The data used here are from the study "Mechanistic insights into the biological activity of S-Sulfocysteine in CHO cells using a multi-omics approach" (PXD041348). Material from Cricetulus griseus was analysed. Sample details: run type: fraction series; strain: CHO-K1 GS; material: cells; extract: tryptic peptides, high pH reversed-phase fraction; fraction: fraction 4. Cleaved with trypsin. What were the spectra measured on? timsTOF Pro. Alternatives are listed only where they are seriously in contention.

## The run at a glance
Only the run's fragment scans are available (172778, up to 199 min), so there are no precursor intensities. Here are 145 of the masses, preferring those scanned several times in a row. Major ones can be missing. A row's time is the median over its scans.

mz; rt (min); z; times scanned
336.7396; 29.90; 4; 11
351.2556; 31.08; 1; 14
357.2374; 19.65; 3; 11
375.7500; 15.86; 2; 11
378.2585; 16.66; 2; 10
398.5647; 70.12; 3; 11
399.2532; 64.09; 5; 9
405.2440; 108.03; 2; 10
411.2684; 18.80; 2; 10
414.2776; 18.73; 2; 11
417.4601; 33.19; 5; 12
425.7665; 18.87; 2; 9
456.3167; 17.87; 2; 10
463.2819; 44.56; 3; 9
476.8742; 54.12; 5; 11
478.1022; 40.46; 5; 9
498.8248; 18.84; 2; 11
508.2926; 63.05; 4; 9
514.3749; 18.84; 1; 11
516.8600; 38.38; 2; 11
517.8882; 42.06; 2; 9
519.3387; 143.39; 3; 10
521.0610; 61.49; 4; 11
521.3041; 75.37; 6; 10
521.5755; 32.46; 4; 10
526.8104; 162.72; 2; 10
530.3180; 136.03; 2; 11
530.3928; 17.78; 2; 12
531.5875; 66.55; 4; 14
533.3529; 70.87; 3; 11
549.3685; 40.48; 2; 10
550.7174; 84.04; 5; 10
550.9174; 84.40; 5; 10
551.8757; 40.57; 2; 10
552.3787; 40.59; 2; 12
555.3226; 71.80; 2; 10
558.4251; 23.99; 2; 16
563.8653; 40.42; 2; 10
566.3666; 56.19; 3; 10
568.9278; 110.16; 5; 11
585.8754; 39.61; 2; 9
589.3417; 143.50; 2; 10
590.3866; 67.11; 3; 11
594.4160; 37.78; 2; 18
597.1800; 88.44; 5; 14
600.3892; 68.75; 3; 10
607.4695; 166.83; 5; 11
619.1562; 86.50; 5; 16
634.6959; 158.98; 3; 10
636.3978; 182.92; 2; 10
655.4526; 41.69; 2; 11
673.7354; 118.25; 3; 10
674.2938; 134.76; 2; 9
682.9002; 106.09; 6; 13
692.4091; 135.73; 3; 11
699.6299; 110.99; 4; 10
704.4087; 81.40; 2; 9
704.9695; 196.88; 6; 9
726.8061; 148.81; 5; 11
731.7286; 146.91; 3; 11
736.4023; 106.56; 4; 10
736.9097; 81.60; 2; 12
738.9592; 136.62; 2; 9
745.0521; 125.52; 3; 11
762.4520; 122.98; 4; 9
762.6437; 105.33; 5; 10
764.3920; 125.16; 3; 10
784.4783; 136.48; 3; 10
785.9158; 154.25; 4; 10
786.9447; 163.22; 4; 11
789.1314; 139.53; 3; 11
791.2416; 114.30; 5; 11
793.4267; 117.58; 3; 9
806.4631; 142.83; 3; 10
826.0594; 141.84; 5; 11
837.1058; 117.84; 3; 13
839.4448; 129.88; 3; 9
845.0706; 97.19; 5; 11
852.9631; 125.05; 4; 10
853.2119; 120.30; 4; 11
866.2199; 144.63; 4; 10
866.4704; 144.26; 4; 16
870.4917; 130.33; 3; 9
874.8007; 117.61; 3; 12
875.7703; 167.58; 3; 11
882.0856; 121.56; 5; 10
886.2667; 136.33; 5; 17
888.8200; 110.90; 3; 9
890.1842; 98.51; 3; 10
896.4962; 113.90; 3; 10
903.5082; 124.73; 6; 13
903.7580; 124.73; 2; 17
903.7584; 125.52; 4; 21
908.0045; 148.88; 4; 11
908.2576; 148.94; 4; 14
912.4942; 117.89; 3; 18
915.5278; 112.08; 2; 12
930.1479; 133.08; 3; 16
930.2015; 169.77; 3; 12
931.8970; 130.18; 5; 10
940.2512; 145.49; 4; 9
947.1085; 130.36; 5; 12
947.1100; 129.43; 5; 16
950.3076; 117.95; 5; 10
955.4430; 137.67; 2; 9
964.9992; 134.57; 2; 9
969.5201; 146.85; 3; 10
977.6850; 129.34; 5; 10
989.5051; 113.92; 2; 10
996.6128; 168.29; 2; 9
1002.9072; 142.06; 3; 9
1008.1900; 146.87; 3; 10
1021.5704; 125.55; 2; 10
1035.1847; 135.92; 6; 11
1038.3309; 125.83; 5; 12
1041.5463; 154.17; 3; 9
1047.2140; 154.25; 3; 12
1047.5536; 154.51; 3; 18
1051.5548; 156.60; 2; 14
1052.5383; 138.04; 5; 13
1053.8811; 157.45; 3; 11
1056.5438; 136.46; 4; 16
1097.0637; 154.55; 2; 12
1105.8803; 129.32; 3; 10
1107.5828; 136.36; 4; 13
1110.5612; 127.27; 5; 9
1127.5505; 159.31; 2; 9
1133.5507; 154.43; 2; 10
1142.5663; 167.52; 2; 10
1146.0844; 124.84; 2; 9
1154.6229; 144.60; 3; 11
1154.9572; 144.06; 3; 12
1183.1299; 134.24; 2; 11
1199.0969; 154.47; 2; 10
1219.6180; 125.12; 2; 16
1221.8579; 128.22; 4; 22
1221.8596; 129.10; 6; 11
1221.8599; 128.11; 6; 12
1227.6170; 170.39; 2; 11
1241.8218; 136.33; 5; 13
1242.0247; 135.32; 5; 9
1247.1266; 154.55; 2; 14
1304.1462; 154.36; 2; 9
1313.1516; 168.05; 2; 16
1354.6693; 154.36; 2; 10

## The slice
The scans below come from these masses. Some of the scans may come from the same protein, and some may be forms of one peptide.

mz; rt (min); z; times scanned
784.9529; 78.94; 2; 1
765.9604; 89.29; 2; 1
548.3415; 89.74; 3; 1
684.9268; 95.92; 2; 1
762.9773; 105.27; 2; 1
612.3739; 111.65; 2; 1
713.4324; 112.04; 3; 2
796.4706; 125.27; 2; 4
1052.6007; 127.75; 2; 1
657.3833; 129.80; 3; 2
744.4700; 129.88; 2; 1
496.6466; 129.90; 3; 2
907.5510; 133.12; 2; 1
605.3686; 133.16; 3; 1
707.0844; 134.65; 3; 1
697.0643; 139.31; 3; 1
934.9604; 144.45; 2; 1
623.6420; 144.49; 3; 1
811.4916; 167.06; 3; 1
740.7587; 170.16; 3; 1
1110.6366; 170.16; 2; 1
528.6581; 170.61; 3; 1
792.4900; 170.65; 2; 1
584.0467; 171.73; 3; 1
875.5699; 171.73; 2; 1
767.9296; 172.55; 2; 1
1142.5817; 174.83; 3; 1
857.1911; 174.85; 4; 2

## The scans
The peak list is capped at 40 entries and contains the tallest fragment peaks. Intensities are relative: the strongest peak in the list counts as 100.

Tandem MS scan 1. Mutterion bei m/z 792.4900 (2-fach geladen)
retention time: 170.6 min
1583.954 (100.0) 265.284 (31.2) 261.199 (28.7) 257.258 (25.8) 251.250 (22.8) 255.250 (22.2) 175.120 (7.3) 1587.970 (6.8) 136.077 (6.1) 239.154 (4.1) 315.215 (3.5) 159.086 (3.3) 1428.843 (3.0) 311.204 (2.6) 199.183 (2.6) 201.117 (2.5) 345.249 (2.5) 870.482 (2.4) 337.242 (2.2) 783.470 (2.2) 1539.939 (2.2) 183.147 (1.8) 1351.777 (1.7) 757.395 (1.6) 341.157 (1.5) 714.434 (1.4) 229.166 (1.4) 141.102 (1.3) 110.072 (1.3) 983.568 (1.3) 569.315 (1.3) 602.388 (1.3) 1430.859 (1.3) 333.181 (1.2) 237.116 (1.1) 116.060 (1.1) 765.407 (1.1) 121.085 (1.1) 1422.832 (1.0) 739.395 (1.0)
Assignment: [TMTpro]-TYSTLISLLLR - 90%
From: Leucine-rich PPR motif-containing protein, mitochondrial (Lrpprc, G3GV47)
Assigned peaks: 136.08: Y immonium; 175.12: y1; 569.32: b2; 739.40: b4-H2O; 757.40: b4; 783.47: parent-H2O 2+; 870.48: b5; 983.57: b6; 1583.95: parent

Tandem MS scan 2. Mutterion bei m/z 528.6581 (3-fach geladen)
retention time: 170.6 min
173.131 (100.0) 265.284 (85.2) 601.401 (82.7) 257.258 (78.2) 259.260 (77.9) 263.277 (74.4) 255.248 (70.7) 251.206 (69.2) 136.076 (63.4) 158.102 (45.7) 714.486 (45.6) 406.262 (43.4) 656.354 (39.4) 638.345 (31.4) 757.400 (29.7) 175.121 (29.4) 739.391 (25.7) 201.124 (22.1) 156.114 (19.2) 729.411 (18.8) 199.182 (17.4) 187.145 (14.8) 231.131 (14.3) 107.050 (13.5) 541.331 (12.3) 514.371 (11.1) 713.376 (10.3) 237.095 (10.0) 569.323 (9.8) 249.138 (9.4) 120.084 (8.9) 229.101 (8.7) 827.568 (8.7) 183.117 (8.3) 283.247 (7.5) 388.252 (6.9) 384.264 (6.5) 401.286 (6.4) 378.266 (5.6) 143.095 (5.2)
The same neutral mass as scan 1, in a different charge state and at about the same time. Shared peaks include that scan's b2, b4 and y1.
Assignment: [TMTpro]-TYSTLISLLLR - 99%
From: Leucine-rich PPR motif-containing protein, mitochondrial (Lrpprc, G3GV47)
Assigned peaks: 136.08: Y immonium; 175.12: y1; 378.27: a1; 384.26: y3-NH3; 401.29: y3; 406.26: b1; 514.37: y4; 541.33: a2; 569.32: b2; 601.40: y5; 638.35: b3-H2O; 656.35: b3; 714.49: y6; 729.41: a4; 739.39: b4-H2O; 757.40: b4; 827.57: y7

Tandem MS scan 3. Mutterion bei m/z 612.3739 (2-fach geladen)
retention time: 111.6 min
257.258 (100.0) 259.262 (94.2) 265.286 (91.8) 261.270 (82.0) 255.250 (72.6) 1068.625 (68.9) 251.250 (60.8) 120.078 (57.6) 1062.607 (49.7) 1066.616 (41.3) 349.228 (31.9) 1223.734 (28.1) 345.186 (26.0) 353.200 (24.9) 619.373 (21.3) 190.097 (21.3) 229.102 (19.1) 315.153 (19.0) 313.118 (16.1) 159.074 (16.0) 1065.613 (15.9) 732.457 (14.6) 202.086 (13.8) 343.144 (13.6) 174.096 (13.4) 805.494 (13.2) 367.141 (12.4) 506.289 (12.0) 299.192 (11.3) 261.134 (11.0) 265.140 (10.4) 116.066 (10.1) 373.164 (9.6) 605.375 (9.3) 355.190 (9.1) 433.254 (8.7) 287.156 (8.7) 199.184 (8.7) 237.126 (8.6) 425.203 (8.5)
Assignment: [TMTpro]-NSLILGFR - 90%
From: Leucine-rich PPR motif-containing protein, mitochondrial (Lrpprc, G3GV47)
Assigned peaks: 506.29: b2; 605.38: y5; 619.37: b3; 732.46: b4; 805.49: y7; 1223.73: parent

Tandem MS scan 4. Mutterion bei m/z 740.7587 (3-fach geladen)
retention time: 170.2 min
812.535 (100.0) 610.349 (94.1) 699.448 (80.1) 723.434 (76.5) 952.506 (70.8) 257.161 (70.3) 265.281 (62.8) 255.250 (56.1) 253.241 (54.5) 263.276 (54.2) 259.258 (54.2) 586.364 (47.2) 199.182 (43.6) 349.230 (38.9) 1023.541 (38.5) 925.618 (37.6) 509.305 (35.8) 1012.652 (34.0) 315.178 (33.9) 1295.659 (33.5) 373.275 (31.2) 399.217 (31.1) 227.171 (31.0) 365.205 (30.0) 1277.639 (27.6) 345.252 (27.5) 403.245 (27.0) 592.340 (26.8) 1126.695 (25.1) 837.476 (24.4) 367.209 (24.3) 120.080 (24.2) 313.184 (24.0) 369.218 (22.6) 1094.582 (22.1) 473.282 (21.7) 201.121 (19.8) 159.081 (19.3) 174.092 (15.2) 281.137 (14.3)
Assignment: [TMTpro]-GFTLNDAANSLLIIAQVR - 99%
From: Leucine-rich PPR motif-containing protein, mitochondrial (Lrpprc, G3GV47)
Assigned peaks: 120.08: F immonium; 201.12: int(SL); 257.16: y2-NH3; 313.18: int(IAQ); 473.28: y4; 509.31: b2; 586.36: y5; 592.34: b3-H2O; 610.35: b3; 699.45: y6; 723.43: b4; 812.54: y7; 837.48: b5; 925.62: y8; 952.51: b6; 1012.65: y9; 1023.54: b7; 1094.58: b8; 1126.70: y10; 1277.64: b10-H2O; 1295.66: b10

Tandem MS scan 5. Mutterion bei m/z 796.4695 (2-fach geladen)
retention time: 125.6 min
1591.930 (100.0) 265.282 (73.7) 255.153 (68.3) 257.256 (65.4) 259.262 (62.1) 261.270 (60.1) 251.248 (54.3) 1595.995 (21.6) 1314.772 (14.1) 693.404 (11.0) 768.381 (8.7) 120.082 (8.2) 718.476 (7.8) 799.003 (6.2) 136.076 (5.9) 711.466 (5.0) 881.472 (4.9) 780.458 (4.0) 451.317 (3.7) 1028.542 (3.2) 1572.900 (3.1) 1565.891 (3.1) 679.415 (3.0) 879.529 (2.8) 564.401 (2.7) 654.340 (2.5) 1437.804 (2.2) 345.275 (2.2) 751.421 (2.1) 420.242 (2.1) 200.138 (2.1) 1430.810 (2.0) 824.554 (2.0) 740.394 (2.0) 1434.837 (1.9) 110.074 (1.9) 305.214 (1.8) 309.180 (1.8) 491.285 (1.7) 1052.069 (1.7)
Assignment: [TMTpro]-DAYNIFLK[TMTpro] - 90%
From: Leucine-rich PPR motif-containing protein, mitochondrial (Lrpprc, G3GV47)
Assigned peaks: 120.08: F immonium; 136.08: Y immonium; 305.21: cleaved tag; 420.24: b1; 451.32: y1; 491.29: b2; 564.40: y2; 654.34: b3; 711.47: y3; 768.38: b4; 824.55: y4; 881.47: b5; 1028.54: b6; 1591.93: parent

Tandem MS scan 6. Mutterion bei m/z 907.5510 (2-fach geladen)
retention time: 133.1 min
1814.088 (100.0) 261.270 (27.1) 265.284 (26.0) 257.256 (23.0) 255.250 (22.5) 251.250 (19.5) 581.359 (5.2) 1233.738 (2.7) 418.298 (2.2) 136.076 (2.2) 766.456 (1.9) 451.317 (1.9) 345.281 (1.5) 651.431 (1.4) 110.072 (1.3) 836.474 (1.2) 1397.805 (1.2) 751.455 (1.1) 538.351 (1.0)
Assignment: [TMTpro]-LYPSAVLDTVK[TMTpro] - 90%
From: Leucine-rich PPR motif-containing protein, mitochondrial (Lrpprc, G3GV47)
Assigned peaks: 136.08: Y immonium; 418.30: b1; 451.32: y1; 581.36: b2; 651.43: y3; 766.46: y4; 836.47: b5; 1233.74: y9; 1814.09: parent

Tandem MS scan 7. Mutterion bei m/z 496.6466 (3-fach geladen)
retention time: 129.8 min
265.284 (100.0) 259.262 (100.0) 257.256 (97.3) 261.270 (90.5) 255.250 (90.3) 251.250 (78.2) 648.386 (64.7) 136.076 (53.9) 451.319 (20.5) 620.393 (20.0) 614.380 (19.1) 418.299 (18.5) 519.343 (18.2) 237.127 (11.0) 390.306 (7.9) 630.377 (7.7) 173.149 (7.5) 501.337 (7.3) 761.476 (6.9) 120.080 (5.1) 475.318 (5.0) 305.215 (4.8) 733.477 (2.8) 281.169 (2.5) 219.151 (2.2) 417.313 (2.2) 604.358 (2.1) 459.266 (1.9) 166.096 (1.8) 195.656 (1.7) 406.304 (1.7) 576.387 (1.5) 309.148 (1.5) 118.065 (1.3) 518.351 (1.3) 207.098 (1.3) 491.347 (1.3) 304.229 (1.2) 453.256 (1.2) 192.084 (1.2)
Assignment: [TMTpro]-ITELLYK[TMTpro] - 99%
From: Leucine-rich PPR motif-containing protein, mitochondrial (Lrpprc, G3GV47)
Assigned peaks: 136.08: Y immonium; 305.22: cleaved tag; 390.31: a1; 418.30: b1; 451.32: y1; 491.35: a2; 501.34: b2-H2O; 519.34: b2; 614.38: y2; 620.39: a3; 630.38: b3-H2O; 648.39: b3; 733.48: a4; 761.48: b4

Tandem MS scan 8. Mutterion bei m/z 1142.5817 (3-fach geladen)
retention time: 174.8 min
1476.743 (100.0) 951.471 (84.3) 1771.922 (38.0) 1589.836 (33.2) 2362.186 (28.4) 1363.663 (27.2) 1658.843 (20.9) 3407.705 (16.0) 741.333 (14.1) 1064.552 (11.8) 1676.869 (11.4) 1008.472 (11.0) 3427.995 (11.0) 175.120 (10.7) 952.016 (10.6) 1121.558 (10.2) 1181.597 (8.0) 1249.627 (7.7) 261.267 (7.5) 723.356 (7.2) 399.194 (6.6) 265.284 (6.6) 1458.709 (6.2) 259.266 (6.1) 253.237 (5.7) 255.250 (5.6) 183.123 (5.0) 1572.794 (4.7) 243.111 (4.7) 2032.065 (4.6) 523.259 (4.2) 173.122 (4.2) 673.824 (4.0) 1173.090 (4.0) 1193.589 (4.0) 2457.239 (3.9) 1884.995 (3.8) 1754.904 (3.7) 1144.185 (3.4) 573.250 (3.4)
Assignment: [TMTpro]-SEAMNGNLQNILSLLESNELPLSMNSFR - 99%
From: Leucine-rich PPR motif-containing protein, mitochondrial (Lrpprc, G3GV47)
Assigned peaks: 175.12: y1; 243.11: int(QN); 523.26: y4; 723.36: b4; 741.33: y6; 951.47: y8; 1008.47: b7; 1064.55: y9; 1121.56: b8; 1193.59: y10; 1249.63: b9; 1363.66: b10; 1458.71: b11-H2O; 1476.74: b11; 1572.79: b12-NH3; 1589.84: b12; 1658.84: b13-H2O; 1676.87: b13; 1771.92: b14-H2O; 1885.00: b15-H2O; 2032.07: b16; 2362.19: b19; 2457.24: b20-H2O

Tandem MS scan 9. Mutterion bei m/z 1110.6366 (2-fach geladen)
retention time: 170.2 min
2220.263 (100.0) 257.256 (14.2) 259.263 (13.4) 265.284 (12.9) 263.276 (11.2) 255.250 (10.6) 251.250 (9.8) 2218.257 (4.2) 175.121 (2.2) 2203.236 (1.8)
Assignment: [TMTpro]-GFTLNDAANSLLIIAQVR - 60%
From: Leucine-rich PPR motif-containing protein, mitochondrial (Lrpprc, G3GV47), if the peptide is right
Assigned peaks: 175.12: y1; 2220.26: parent

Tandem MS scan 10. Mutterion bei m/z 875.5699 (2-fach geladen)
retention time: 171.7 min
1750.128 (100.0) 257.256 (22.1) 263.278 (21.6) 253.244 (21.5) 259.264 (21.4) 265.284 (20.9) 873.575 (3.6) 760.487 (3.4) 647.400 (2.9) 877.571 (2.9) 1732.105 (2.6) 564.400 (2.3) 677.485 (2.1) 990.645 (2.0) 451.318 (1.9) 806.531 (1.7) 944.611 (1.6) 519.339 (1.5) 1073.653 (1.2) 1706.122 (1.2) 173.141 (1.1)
Assignment: [TMTpro]-TLQLLAEILK[TMTpro] - 90%
From: Leucine-rich PPR motif-containing protein, mitochondrial (Lrpprc, G3GV47)
Assigned peaks: 451.32: y1; 519.34: b2; 564.40: y2; 647.40: b3; 677.49: y3; 760.49: b4; 806.53: y4; 873.58: b5; 877.57: y5; 944.61: b6; 990.65: y6; 1073.65: b7; 1750.13: parent

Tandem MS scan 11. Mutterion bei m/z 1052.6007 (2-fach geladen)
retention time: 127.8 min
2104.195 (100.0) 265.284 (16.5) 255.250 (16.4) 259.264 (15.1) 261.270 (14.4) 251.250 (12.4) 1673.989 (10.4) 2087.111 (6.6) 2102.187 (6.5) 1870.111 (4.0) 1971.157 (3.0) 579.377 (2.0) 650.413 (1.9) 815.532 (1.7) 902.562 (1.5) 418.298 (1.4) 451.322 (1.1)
Assignment: [TMTpro]-LANQFSIYK[TMTpro]PVTD - 90%
From: Leucine-rich PPR motif-containing protein, mitochondrial (Lrpprc, G3GV47)
Assigned peaks: 418.30: b1; 1673.99: b9; 1870.11: b11; 1971.16: b12; 2104.20: parent

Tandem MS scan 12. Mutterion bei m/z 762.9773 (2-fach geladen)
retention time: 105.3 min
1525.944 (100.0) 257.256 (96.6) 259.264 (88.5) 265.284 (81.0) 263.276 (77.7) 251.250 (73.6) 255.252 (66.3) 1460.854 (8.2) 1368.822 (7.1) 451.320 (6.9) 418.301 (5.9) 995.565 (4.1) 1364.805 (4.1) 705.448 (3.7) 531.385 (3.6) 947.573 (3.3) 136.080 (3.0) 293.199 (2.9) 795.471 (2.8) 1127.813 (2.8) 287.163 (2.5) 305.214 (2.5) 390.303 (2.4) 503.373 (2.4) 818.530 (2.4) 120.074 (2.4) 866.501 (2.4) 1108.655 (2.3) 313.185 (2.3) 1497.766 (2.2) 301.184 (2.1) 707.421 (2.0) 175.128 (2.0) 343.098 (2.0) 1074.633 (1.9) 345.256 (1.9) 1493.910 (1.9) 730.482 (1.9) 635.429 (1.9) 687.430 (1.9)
Assignment: [TMTpro]-LIQAC[Carbamidomethyl]ALK[TMTpro] - 90%
From: Leucine-rich PPR motif-containing protein, mitochondrial (Lrpprc, G3GV47)
Assigned peaks: 305.21: cleaved tag; 390.30: a1; 418.30: b1; 451.32: y1; 531.39: b2; 635.43: y3; 730.48: b4; 795.47: y4; 866.50: y5; 1074.63: b7

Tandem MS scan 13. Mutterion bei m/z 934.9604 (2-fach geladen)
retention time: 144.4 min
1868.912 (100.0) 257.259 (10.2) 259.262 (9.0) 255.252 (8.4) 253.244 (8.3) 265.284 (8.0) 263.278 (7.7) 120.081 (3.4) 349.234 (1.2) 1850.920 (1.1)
Assignment: [TMTpro]-EESMNTFGSFFLR - 60%
From: Leucine-rich PPR motif-containing protein, mitochondrial (Lrpprc, G3GV47), if the peptide is right
Assigned peaks: 120.08: F immonium; 1868.91: parent

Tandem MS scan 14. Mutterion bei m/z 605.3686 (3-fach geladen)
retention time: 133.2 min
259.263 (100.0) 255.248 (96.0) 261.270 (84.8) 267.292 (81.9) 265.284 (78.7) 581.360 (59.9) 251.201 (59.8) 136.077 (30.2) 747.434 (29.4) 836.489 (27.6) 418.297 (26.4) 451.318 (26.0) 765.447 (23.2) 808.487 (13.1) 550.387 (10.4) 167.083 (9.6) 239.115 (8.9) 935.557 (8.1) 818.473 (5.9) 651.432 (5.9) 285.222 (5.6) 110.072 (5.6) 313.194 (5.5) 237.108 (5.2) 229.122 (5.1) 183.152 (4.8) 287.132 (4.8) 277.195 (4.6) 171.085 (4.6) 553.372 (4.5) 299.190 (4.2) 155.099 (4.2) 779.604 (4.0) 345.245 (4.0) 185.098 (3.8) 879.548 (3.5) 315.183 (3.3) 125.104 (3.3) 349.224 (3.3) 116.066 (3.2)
The same neutral mass as scan 6, in a different charge state and at about the same time. The peaks in common include scan 6's b1, b2, b5, y1 and y3.
Assignment: [TMTpro]-LYPSAVLDTVK[TMTpro] - 99%
From: Leucine-rich PPR motif-containing protein, mitochondrial (Lrpprc, G3GV47)
Assigned peaks: 136.08: Y immonium; 418.30: b1; 451.32: y1; 550.39: y2; 553.37: a2; 581.36: b2; 651.43: y3; 747.43: b4-H2O; 765.45: b4; 808.49: a5; 818.47: b5-H2O; 836.49: b5; 879.55: y5; 935.56: b6

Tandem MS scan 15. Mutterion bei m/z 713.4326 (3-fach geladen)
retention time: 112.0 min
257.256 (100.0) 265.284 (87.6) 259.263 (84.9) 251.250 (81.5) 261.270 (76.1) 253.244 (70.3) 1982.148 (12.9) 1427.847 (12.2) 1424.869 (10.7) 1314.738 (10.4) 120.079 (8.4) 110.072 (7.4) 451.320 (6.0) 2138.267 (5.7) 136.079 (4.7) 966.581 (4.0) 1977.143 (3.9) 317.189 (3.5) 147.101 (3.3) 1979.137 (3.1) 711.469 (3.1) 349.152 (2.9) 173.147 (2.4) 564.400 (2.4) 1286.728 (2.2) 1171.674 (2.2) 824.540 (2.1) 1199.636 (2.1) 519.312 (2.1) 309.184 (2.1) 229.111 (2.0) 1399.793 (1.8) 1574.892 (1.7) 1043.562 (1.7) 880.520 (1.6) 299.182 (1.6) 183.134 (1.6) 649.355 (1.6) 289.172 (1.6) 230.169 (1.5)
Relative to scan 5, this peptide measures about 546.35 Da heavier. Recurring here: that scan's y1, y2 and y3. Shifted by that mass: scan 5's b1 to 966.58 (b3 here), b4 to 1314.74 (b6 here), b6 to 1574.89 (b8 here).
Assignment: [TMTpro]-NK[TMTpro]DAYNIFLK[TMTpro] - 90%
From: Leucine-rich PPR motif-containing protein, mitochondrial (Lrpprc, G3GV47)
Assigned peaks: 120.08: F immonium; 451.32: y1; 519.31: b4 2+; 564.40: y2; 649.36: b6-NH3 2+; 711.47: y3; 966.58: b3; 1286.73: a6; 1314.74: b6; 1574.89: b8; 2138.27: parent

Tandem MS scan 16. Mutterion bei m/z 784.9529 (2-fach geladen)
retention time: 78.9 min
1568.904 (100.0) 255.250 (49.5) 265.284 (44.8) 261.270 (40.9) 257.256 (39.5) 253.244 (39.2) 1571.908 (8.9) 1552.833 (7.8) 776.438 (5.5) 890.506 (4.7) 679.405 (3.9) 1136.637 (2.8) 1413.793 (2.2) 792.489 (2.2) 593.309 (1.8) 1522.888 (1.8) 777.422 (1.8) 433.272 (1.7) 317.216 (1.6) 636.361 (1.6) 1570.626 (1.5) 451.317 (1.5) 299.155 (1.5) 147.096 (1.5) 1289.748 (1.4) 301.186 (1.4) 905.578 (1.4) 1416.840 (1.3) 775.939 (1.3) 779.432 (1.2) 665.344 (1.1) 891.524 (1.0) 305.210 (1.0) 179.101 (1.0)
Assignment: [TMTpro]-QC[Carbamidomethyl]ALLNNK[TMTpro] - 90%
From: Leucine-rich PPR motif-containing protein, mitochondrial (Lrpprc, G3GV47)
Assigned peaks: 433.27: b1; 451.32: y1; 679.41: y3; 776.44: parent-NH3 2+; 777.42: b4; 792.49: y4; 890.51: b5; 905.58: y5; 1136.64: y7; 1568.90: parent

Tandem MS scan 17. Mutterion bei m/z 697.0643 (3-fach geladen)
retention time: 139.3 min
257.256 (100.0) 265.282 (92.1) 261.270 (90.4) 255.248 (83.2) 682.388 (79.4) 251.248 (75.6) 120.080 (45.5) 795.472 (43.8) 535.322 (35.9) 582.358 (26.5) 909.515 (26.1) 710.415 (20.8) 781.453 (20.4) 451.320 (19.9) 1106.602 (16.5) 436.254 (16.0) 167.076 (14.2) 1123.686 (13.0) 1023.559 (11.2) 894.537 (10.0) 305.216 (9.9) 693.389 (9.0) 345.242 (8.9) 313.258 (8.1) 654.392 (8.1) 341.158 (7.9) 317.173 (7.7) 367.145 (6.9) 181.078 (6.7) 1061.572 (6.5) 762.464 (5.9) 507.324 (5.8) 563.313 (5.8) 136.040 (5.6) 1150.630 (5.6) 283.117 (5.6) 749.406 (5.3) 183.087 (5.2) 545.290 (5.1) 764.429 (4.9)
Assignment: [TMTpro]-MVFINNTALAQMK[TMTpro] - 99%
From: Leucine-rich PPR motif-containing protein, mitochondrial (Lrpprc, G3GV47)
Assigned peaks: 120.08: F immonium; 305.22: cleaved tag; 436.25: b1; 451.32: y1; 507.32: a2; 535.32: b2; 582.36: y2; 654.39: a3; 682.39: b3; 693.39: y3-NH3; 710.42: y3; 764.43: y4-NH3; 781.45: y4; 795.47: b4; 894.54: y5; 909.52: b5; 1023.56: b6; 1106.60: b7-H2O

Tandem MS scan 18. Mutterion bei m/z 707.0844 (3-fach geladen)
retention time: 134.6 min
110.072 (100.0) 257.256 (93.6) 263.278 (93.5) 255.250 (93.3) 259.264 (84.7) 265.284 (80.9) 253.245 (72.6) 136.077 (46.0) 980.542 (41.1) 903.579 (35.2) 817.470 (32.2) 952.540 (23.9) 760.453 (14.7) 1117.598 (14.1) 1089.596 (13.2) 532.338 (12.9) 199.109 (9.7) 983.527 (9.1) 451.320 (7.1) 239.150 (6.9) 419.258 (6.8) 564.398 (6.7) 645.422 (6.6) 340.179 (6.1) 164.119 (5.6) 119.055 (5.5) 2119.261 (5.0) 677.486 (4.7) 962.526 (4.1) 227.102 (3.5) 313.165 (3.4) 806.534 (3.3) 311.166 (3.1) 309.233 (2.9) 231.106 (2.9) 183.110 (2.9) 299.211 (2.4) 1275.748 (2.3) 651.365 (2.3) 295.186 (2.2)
Assignment: [TMTpro]-NLLDGYHVPELIK[TMTpro] - 99%
From: Leucine-rich PPR motif-containing protein, mitochondrial (Lrpprc, G3GV47)
Assigned peaks: 110.07: H immonium; 136.08: Y immonium; 419.26: b1; 451.32: y1; 532.34: b2; 564.40: y2; 645.42: b3; 677.49: y3; 760.45: b4; 806.53: y4; 817.47: b5; 903.58: y5; 952.54: a6; 962.53: b6-H2O; 980.54: b6; 1089.60: a7; 1117.60: b7

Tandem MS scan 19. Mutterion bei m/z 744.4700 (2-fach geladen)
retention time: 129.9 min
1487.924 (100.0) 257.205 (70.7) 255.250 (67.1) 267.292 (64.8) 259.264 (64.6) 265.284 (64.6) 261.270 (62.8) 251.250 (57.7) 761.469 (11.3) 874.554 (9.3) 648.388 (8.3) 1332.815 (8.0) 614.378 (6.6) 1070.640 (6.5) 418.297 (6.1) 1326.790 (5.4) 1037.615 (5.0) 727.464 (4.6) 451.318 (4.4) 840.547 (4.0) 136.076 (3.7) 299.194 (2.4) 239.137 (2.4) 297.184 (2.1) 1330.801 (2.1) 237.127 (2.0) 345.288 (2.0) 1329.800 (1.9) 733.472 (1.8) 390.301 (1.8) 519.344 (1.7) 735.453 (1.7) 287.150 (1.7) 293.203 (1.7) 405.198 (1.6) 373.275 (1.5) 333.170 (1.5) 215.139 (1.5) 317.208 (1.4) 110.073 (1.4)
Same neutral mass as scan 7, in a different charge state and at about the same time. Recurring here: that scan's b1, b2, b3, b4, y1 and y2.
Assignment: [TMTpro]-ITELLYK[TMTpro] - 90%
From: Leucine-rich PPR motif-containing protein, mitochondrial (Lrpprc, G3GV47)
Assigned peaks: 136.08: Y immonium; 390.30: a1; 418.30: b1; 451.32: y1; 519.34: b2; 614.38: y2; 648.39: b3; 727.46: y3; 733.47: a4; 761.47: b4; 840.55: y4; 874.55: b5; 1037.62: b6; 1070.64: y6; 1487.92: parent

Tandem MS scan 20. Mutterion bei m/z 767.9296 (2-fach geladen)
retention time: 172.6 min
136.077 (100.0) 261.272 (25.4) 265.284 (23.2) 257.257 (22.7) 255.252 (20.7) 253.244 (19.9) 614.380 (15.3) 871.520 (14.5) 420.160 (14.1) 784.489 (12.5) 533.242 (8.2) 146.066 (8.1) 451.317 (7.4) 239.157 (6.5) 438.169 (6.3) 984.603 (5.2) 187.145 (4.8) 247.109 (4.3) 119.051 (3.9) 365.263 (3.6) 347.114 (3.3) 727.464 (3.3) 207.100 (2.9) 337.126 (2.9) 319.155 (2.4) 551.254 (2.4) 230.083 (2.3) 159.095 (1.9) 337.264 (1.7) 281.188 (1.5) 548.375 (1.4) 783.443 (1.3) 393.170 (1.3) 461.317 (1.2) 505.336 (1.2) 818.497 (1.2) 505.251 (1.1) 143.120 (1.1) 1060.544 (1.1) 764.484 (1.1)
Assignment: [Acetyl]-MYTLLSGLYK[TMTpro] - 99%
From: ADP-ribosylation factor-related protein 1 isoform X1 (Arfrp1, A0A9J7G493)
Assigned peaks: 136.08: Y immonium; 146.07: a1; 337.13: b2; 420.16: b3-H2O; 438.17: b3; 451.32: y1; 533.24: b4-H2O; 551.25: b4; 614.38: y2; 727.46: y3; 784.49: y4; 871.52: y5; 984.60: y6

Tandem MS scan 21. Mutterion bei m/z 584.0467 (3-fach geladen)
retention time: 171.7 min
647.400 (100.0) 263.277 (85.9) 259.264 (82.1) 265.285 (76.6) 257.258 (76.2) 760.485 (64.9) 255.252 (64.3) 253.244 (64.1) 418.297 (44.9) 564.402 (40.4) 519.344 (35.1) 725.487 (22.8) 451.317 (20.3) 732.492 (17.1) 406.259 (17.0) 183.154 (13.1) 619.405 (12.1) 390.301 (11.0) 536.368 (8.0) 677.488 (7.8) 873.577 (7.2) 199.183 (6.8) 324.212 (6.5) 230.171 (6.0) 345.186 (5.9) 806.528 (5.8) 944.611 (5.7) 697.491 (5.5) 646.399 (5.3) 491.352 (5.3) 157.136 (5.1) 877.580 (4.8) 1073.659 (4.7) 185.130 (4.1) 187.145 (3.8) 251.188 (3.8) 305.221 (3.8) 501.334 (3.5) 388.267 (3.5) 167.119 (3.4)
The same neutral mass as scan 10, at another charge and at about the same time. Recurring here: that scan's b5, b6, b7, y1, y2, y3, y4 and y5.
Assignment: [TMTpro]-TLQLLAEILK[TMTpro] - 99%
From: Leucine-rich PPR motif-containing protein, mitochondrial (Lrpprc, G3GV47)
Assigned peaks: 406.26: b1; 451.32: y1; 491.35: a2; 501.33: b2-H2O; 519.34: b2; 564.40: y2; 619.41: a3; 647.40: b3; 677.49: y3; 732.49: a4; 760.49: b4; 806.53: y4; 873.58: b5; 877.58: y5; 944.61: b6; 1073.66: b7

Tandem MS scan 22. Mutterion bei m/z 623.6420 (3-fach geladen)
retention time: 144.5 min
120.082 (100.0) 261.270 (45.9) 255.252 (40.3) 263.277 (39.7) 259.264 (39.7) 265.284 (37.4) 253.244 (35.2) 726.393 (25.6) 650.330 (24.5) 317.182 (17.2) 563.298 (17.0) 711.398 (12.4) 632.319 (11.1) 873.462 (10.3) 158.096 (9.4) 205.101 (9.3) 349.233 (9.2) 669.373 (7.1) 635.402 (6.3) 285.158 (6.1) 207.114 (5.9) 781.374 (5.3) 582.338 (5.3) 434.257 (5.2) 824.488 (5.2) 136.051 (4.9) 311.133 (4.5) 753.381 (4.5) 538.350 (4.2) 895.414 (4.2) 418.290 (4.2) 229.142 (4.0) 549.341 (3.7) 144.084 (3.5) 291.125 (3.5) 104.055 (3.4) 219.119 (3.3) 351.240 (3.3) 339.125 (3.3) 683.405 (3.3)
Assignment: [TMTpro]-EESMNTFGSFFLR - 99%
From: Leucine-rich PPR motif-containing protein, mitochondrial (Lrpprc, G3GV47)
Assigned peaks: 104.06: M immonium; 120.08: F immonium; 434.26: b1; 563.30: b2; 582.34: y4; 632.32: b3-H2O; 650.33: b3; 669.37: y5; 726.39: y6; 753.38: a4; 781.37: b4; 873.46: y7; 895.41: b5

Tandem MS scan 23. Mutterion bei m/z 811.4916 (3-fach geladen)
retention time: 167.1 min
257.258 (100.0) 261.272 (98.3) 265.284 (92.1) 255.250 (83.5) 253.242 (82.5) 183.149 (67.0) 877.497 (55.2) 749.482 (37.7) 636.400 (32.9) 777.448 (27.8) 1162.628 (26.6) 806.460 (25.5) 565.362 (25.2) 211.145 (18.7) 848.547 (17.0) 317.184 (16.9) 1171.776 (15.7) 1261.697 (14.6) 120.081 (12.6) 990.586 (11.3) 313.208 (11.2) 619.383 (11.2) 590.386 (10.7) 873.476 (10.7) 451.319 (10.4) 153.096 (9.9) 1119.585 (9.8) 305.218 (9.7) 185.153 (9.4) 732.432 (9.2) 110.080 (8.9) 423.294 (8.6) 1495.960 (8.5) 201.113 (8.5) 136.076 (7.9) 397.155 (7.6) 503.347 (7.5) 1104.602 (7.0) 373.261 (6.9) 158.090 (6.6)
Assignment: [TMTpro]-VVSSEALDGVPILVLANK[TMTpro] - 99%
From: ADP-ribosylation factor-related protein 1 isoform X1 (Arfrp1, A0A9J7G493)
Assigned peaks: 423.29: int(VPIL); 451.32: y1; 503.35: b2; 565.36: y2; 590.39: b3; 619.38: y3-NH3; 636.40: y3; 749.48: y4; 806.46: b5; 848.55: y5; 877.50: b6; 990.59: b7; 1162.63: b9; 1171.78: y8; 1261.70: b10

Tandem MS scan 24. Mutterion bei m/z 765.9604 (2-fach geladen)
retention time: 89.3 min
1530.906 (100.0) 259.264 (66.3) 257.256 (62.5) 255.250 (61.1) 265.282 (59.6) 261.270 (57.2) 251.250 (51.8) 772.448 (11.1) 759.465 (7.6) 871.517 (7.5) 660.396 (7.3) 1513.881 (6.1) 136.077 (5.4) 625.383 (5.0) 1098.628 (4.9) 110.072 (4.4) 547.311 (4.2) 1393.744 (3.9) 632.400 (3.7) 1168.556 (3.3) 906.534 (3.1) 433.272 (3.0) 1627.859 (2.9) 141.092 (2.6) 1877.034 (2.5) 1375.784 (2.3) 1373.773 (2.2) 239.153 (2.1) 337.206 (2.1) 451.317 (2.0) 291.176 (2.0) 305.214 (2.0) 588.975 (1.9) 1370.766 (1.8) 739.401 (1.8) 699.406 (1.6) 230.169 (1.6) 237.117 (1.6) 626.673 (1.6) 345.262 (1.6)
Assignment: [TMTpro]-QNIVFSSK[TMTpro] - 90%
From: Leucine-rich PPR motif-containing protein, mitochondrial (Lrpprc, G3GV47)
Assigned peaks: 305.21: cleaved tag; 433.27: b1; 451.32: y1; 547.31: b2; 625.38: y3; 632.40: a3; 660.40: b3; 759.47: b4; 772.45: y4; 871.52: y5; 906.53: b5; 1530.91: parent

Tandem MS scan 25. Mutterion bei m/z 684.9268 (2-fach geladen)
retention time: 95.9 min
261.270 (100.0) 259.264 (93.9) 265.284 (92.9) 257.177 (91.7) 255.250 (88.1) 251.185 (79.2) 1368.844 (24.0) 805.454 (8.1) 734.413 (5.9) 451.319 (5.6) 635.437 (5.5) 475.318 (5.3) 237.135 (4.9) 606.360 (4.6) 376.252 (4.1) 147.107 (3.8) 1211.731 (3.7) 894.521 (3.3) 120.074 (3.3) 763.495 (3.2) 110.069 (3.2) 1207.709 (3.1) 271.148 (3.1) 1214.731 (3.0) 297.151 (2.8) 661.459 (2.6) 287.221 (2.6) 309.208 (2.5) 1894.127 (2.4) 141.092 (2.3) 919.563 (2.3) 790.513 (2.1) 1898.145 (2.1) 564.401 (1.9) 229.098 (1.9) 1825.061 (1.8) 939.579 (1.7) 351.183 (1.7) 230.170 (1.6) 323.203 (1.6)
Assignment: [TMTpro]-AVMQALK[TMTpro] - 90%
From: Leucine-rich PPR motif-containing protein, mitochondrial (Lrpprc, G3GV47)
Assigned peaks: 376.25: b1; 451.32: y1; 475.32: b2; 564.40: y2; 606.36: b3; 635.44: y3; 734.41: b4; 763.50: y4; 805.45: b5; 1368.84: parent

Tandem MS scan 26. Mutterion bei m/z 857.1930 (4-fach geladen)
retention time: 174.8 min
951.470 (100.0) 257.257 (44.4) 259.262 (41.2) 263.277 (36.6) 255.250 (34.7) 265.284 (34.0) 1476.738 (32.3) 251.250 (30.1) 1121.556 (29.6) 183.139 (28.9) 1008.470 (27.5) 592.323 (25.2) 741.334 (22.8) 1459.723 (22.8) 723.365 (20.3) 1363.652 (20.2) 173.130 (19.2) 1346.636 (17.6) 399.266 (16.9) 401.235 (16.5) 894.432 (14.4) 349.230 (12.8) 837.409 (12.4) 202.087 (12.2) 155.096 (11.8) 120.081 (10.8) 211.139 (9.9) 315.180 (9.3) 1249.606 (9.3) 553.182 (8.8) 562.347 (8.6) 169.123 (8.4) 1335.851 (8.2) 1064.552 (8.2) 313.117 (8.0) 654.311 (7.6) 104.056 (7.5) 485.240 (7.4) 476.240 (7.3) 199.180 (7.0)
The same neutral mass as scan 8, at another charge and at about the same time. Recurring here: that scan's b7, b8, b9, b10, b11, y6, y8 and y9.
Assignment: [TMTpro]-SEAMNGNLQNILSLLESNELPLSMNSFR - 90%
From: Leucine-rich PPR motif-containing protein, mitochondrial (Lrpprc, G3GV47)
Assigned peaks: 120.08: F immonium; 476.24: y8 2+; 592.32: b3; 723.37: b4; 741.33: y6; 837.41: b5; 894.43: b6; 951.47: y8; 1008.47: b7; 1064.55: y9; 1121.56: b8; 1249.61: b9; 1346.64: b10-NH3; 1363.65: b10; 1459.72: b11-NH3; 1476.74: b11

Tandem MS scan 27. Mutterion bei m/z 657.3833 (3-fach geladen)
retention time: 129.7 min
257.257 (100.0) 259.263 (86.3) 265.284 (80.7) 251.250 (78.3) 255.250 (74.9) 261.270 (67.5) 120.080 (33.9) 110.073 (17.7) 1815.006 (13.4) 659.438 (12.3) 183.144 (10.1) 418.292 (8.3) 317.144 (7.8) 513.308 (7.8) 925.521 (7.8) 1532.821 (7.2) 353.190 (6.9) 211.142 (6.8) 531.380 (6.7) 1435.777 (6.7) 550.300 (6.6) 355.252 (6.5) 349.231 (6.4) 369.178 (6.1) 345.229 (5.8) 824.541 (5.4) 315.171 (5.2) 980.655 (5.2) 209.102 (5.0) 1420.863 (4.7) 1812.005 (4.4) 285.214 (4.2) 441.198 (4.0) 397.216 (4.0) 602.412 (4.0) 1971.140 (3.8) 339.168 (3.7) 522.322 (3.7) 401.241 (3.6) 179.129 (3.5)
Assignment: [TMTpro]-NMPIDDLFLK[TMTpro]R - 60%
From: Leucine-rich PPR motif-containing protein, mitochondrial (Lrpprc, G3GV47), if the peptide is right
Assigned peaks: 120.08: F immonium; 550.30: b2; 980.66: y5; 1420.86: y9

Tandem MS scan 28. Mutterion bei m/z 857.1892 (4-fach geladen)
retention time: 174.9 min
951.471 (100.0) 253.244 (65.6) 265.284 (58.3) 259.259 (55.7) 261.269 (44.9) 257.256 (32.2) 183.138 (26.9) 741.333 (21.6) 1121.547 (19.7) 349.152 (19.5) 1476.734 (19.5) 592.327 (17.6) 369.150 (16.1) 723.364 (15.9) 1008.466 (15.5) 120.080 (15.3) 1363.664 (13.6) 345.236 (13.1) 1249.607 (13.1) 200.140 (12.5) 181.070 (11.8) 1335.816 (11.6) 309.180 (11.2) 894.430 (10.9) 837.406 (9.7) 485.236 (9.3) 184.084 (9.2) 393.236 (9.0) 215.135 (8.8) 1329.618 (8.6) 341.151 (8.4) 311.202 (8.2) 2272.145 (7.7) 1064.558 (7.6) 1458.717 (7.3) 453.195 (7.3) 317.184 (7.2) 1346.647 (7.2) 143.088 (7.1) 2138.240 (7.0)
The same neutral mass as scan 8, in a different charge state and at about the same time. The peaks in common include that scan's b7, b8, b9, b10, b11, y6, y8 and y9.
Assignment: [TMTpro]-SEAMNGNLQNILSLLESNELPLSMNSFR - 90%
From: Leucine-rich PPR motif-containing protein, mitochondrial (Lrpprc, G3GV47)
Assigned peaks: 120.08: F immonium; 349.15: int(NSF); 592.33: b3; 723.36: b4; 741.33: y6; 837.41: b5; 894.43: b6; 951.47: y8; 1008.47: b7; 1064.56: y9; 1121.55: b8; 1249.61: b9; 1346.65: b10-NH3; 1363.66: b10; 1458.72: b11-H2O; 1476.73: b11

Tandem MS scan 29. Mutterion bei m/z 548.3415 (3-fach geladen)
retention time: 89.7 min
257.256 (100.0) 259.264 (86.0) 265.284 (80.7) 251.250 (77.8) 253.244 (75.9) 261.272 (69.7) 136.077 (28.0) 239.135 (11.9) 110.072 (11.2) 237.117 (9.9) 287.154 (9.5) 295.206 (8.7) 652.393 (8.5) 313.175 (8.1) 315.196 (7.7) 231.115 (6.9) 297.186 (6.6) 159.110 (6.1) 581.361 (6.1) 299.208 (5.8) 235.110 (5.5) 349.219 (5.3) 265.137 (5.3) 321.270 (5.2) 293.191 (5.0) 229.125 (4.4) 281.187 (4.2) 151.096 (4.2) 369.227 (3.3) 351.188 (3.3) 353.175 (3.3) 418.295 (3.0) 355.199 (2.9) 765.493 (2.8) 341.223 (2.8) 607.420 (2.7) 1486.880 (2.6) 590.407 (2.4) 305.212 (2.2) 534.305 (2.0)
Assignment: [TMTpro]-LYAIAAEK[TMTpro]R - 90%
From: Leucine-rich PPR motif-containing protein, mitochondrial (Lrpprc, G3GV47)
Assigned peaks: 136.08: Y immonium; 305.21: cleaved tag; 418.30: b1; 581.36: b2; 607.42: y2; 652.39: b3; 765.49: b4

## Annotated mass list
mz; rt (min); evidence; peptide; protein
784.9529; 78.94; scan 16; [TMTpro]-QC[Carbamidomethyl]ALLNNK[TMTpro]; Lrpprc
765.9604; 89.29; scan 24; [TMTpro]-QNIVFSSK[TMTpro]; Lrpprc
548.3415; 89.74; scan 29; [TMTpro]-LYAIAAEK[TMTpro]R; Lrpprc
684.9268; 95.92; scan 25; [TMTpro]-AVMQALK[TMTpro]; Lrpprc
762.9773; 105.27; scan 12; [TMTpro]-LIQAC[Carbamidomethyl]ALK[TMTpro]; Lrpprc
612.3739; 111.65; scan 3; [TMTpro]-NSLILGFR; Lrpprc
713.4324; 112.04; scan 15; [TMTpro]-NK[TMTpro]DAYNIFLK[TMTpro]; Lrpprc
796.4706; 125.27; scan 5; [TMTpro]-DAYNIFLK[TMTpro]; Lrpprc
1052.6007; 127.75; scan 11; [TMTpro]-LANQFSIYK[TMTpro]PVTD; Lrpprc
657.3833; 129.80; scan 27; [TMTpro]-NMPIDDLFLK[TMTpro]R (uncertain); Lrpprc, if the peptide is right
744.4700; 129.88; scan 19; [TMTpro]-ITELLYK[TMTpro]; Lrpprc
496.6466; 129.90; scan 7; [TMTpro]-ITELLYK[TMTpro]; Lrpprc
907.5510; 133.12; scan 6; [TMTpro]-LYPSAVLDTVK[TMTpro]; Lrpprc
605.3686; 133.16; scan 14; [TMTpro]-LYPSAVLDTVK[TMTpro]; Lrpprc
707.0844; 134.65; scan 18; [TMTpro]-NLLDGYHVPELIK[TMTpro]; Lrpprc
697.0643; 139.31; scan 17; [TMTpro]-MVFINNTALAQMK[TMTpro]; Lrpprc
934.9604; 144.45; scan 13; [TMTpro]-EESMNTFGSFFLR (uncertain); Lrpprc, if the peptide is right
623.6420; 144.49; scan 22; [TMTpro]-EESMNTFGSFFLR; Lrpprc
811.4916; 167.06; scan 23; [TMTpro]-VVSSEALDGVPILVLANK[TMTpro]; Arfrp1
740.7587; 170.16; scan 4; [TMTpro]-GFTLNDAANSLLIIAQVR; Lrpprc
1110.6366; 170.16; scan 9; [TMTpro]-GFTLNDAANSLLIIAQVR (uncertain); Lrpprc, if the peptide is right
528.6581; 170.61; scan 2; [TMTpro]-TYSTLISLLLR; Lrpprc
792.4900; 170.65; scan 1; [TMTpro]-TYSTLISLLLR; Lrpprc
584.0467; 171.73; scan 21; [TMTpro]-TLQLLAEILK[TMTpro]; Lrpprc
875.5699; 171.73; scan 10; [TMTpro]-TLQLLAEILK[TMTpro]; Lrpprc
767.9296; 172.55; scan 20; [Acetyl]-MYTLLSGLYK[TMTpro]; Arfrp1
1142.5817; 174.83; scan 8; [TMTpro]-SEAMNGNLQNILSLLESNELPLSMNSFR; Lrpprc
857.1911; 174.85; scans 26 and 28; [TMTpro]-SEAMNGNLQNILSLLESNELPLSMNSFR; Lrpprc

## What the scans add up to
- Scans 1, 2, 3, 4, 5, 6, 7, 8, 10, 11, 12, 14, 15, 16, 17, 18, 19, 21, 22, 24, 25, 26, 28 and 29: 18 peptides of Leucine-rich PPR motif-containing protein, mitochondrial (Lrpprc, G3GV47). These scans cover residues 58-66, 365-377, 411-418, 424-430, 513-548, 559-565, 627-639, 739-749, 991-1000, 1047-1056, 1060-1078, 1098-1115, 1144-1151, 1175-1187 and 1242-1254 of its 1392 residues. Scans 9, 13 and 27 may belong here too.
- Scans 20 and 23: 2 peptides of ADP-ribosylation factor-related protein 1 isoform X1 (Arfrp1, A0A9J7G493). These scans cover residues 1-10 and 137-154 of its 220 residues.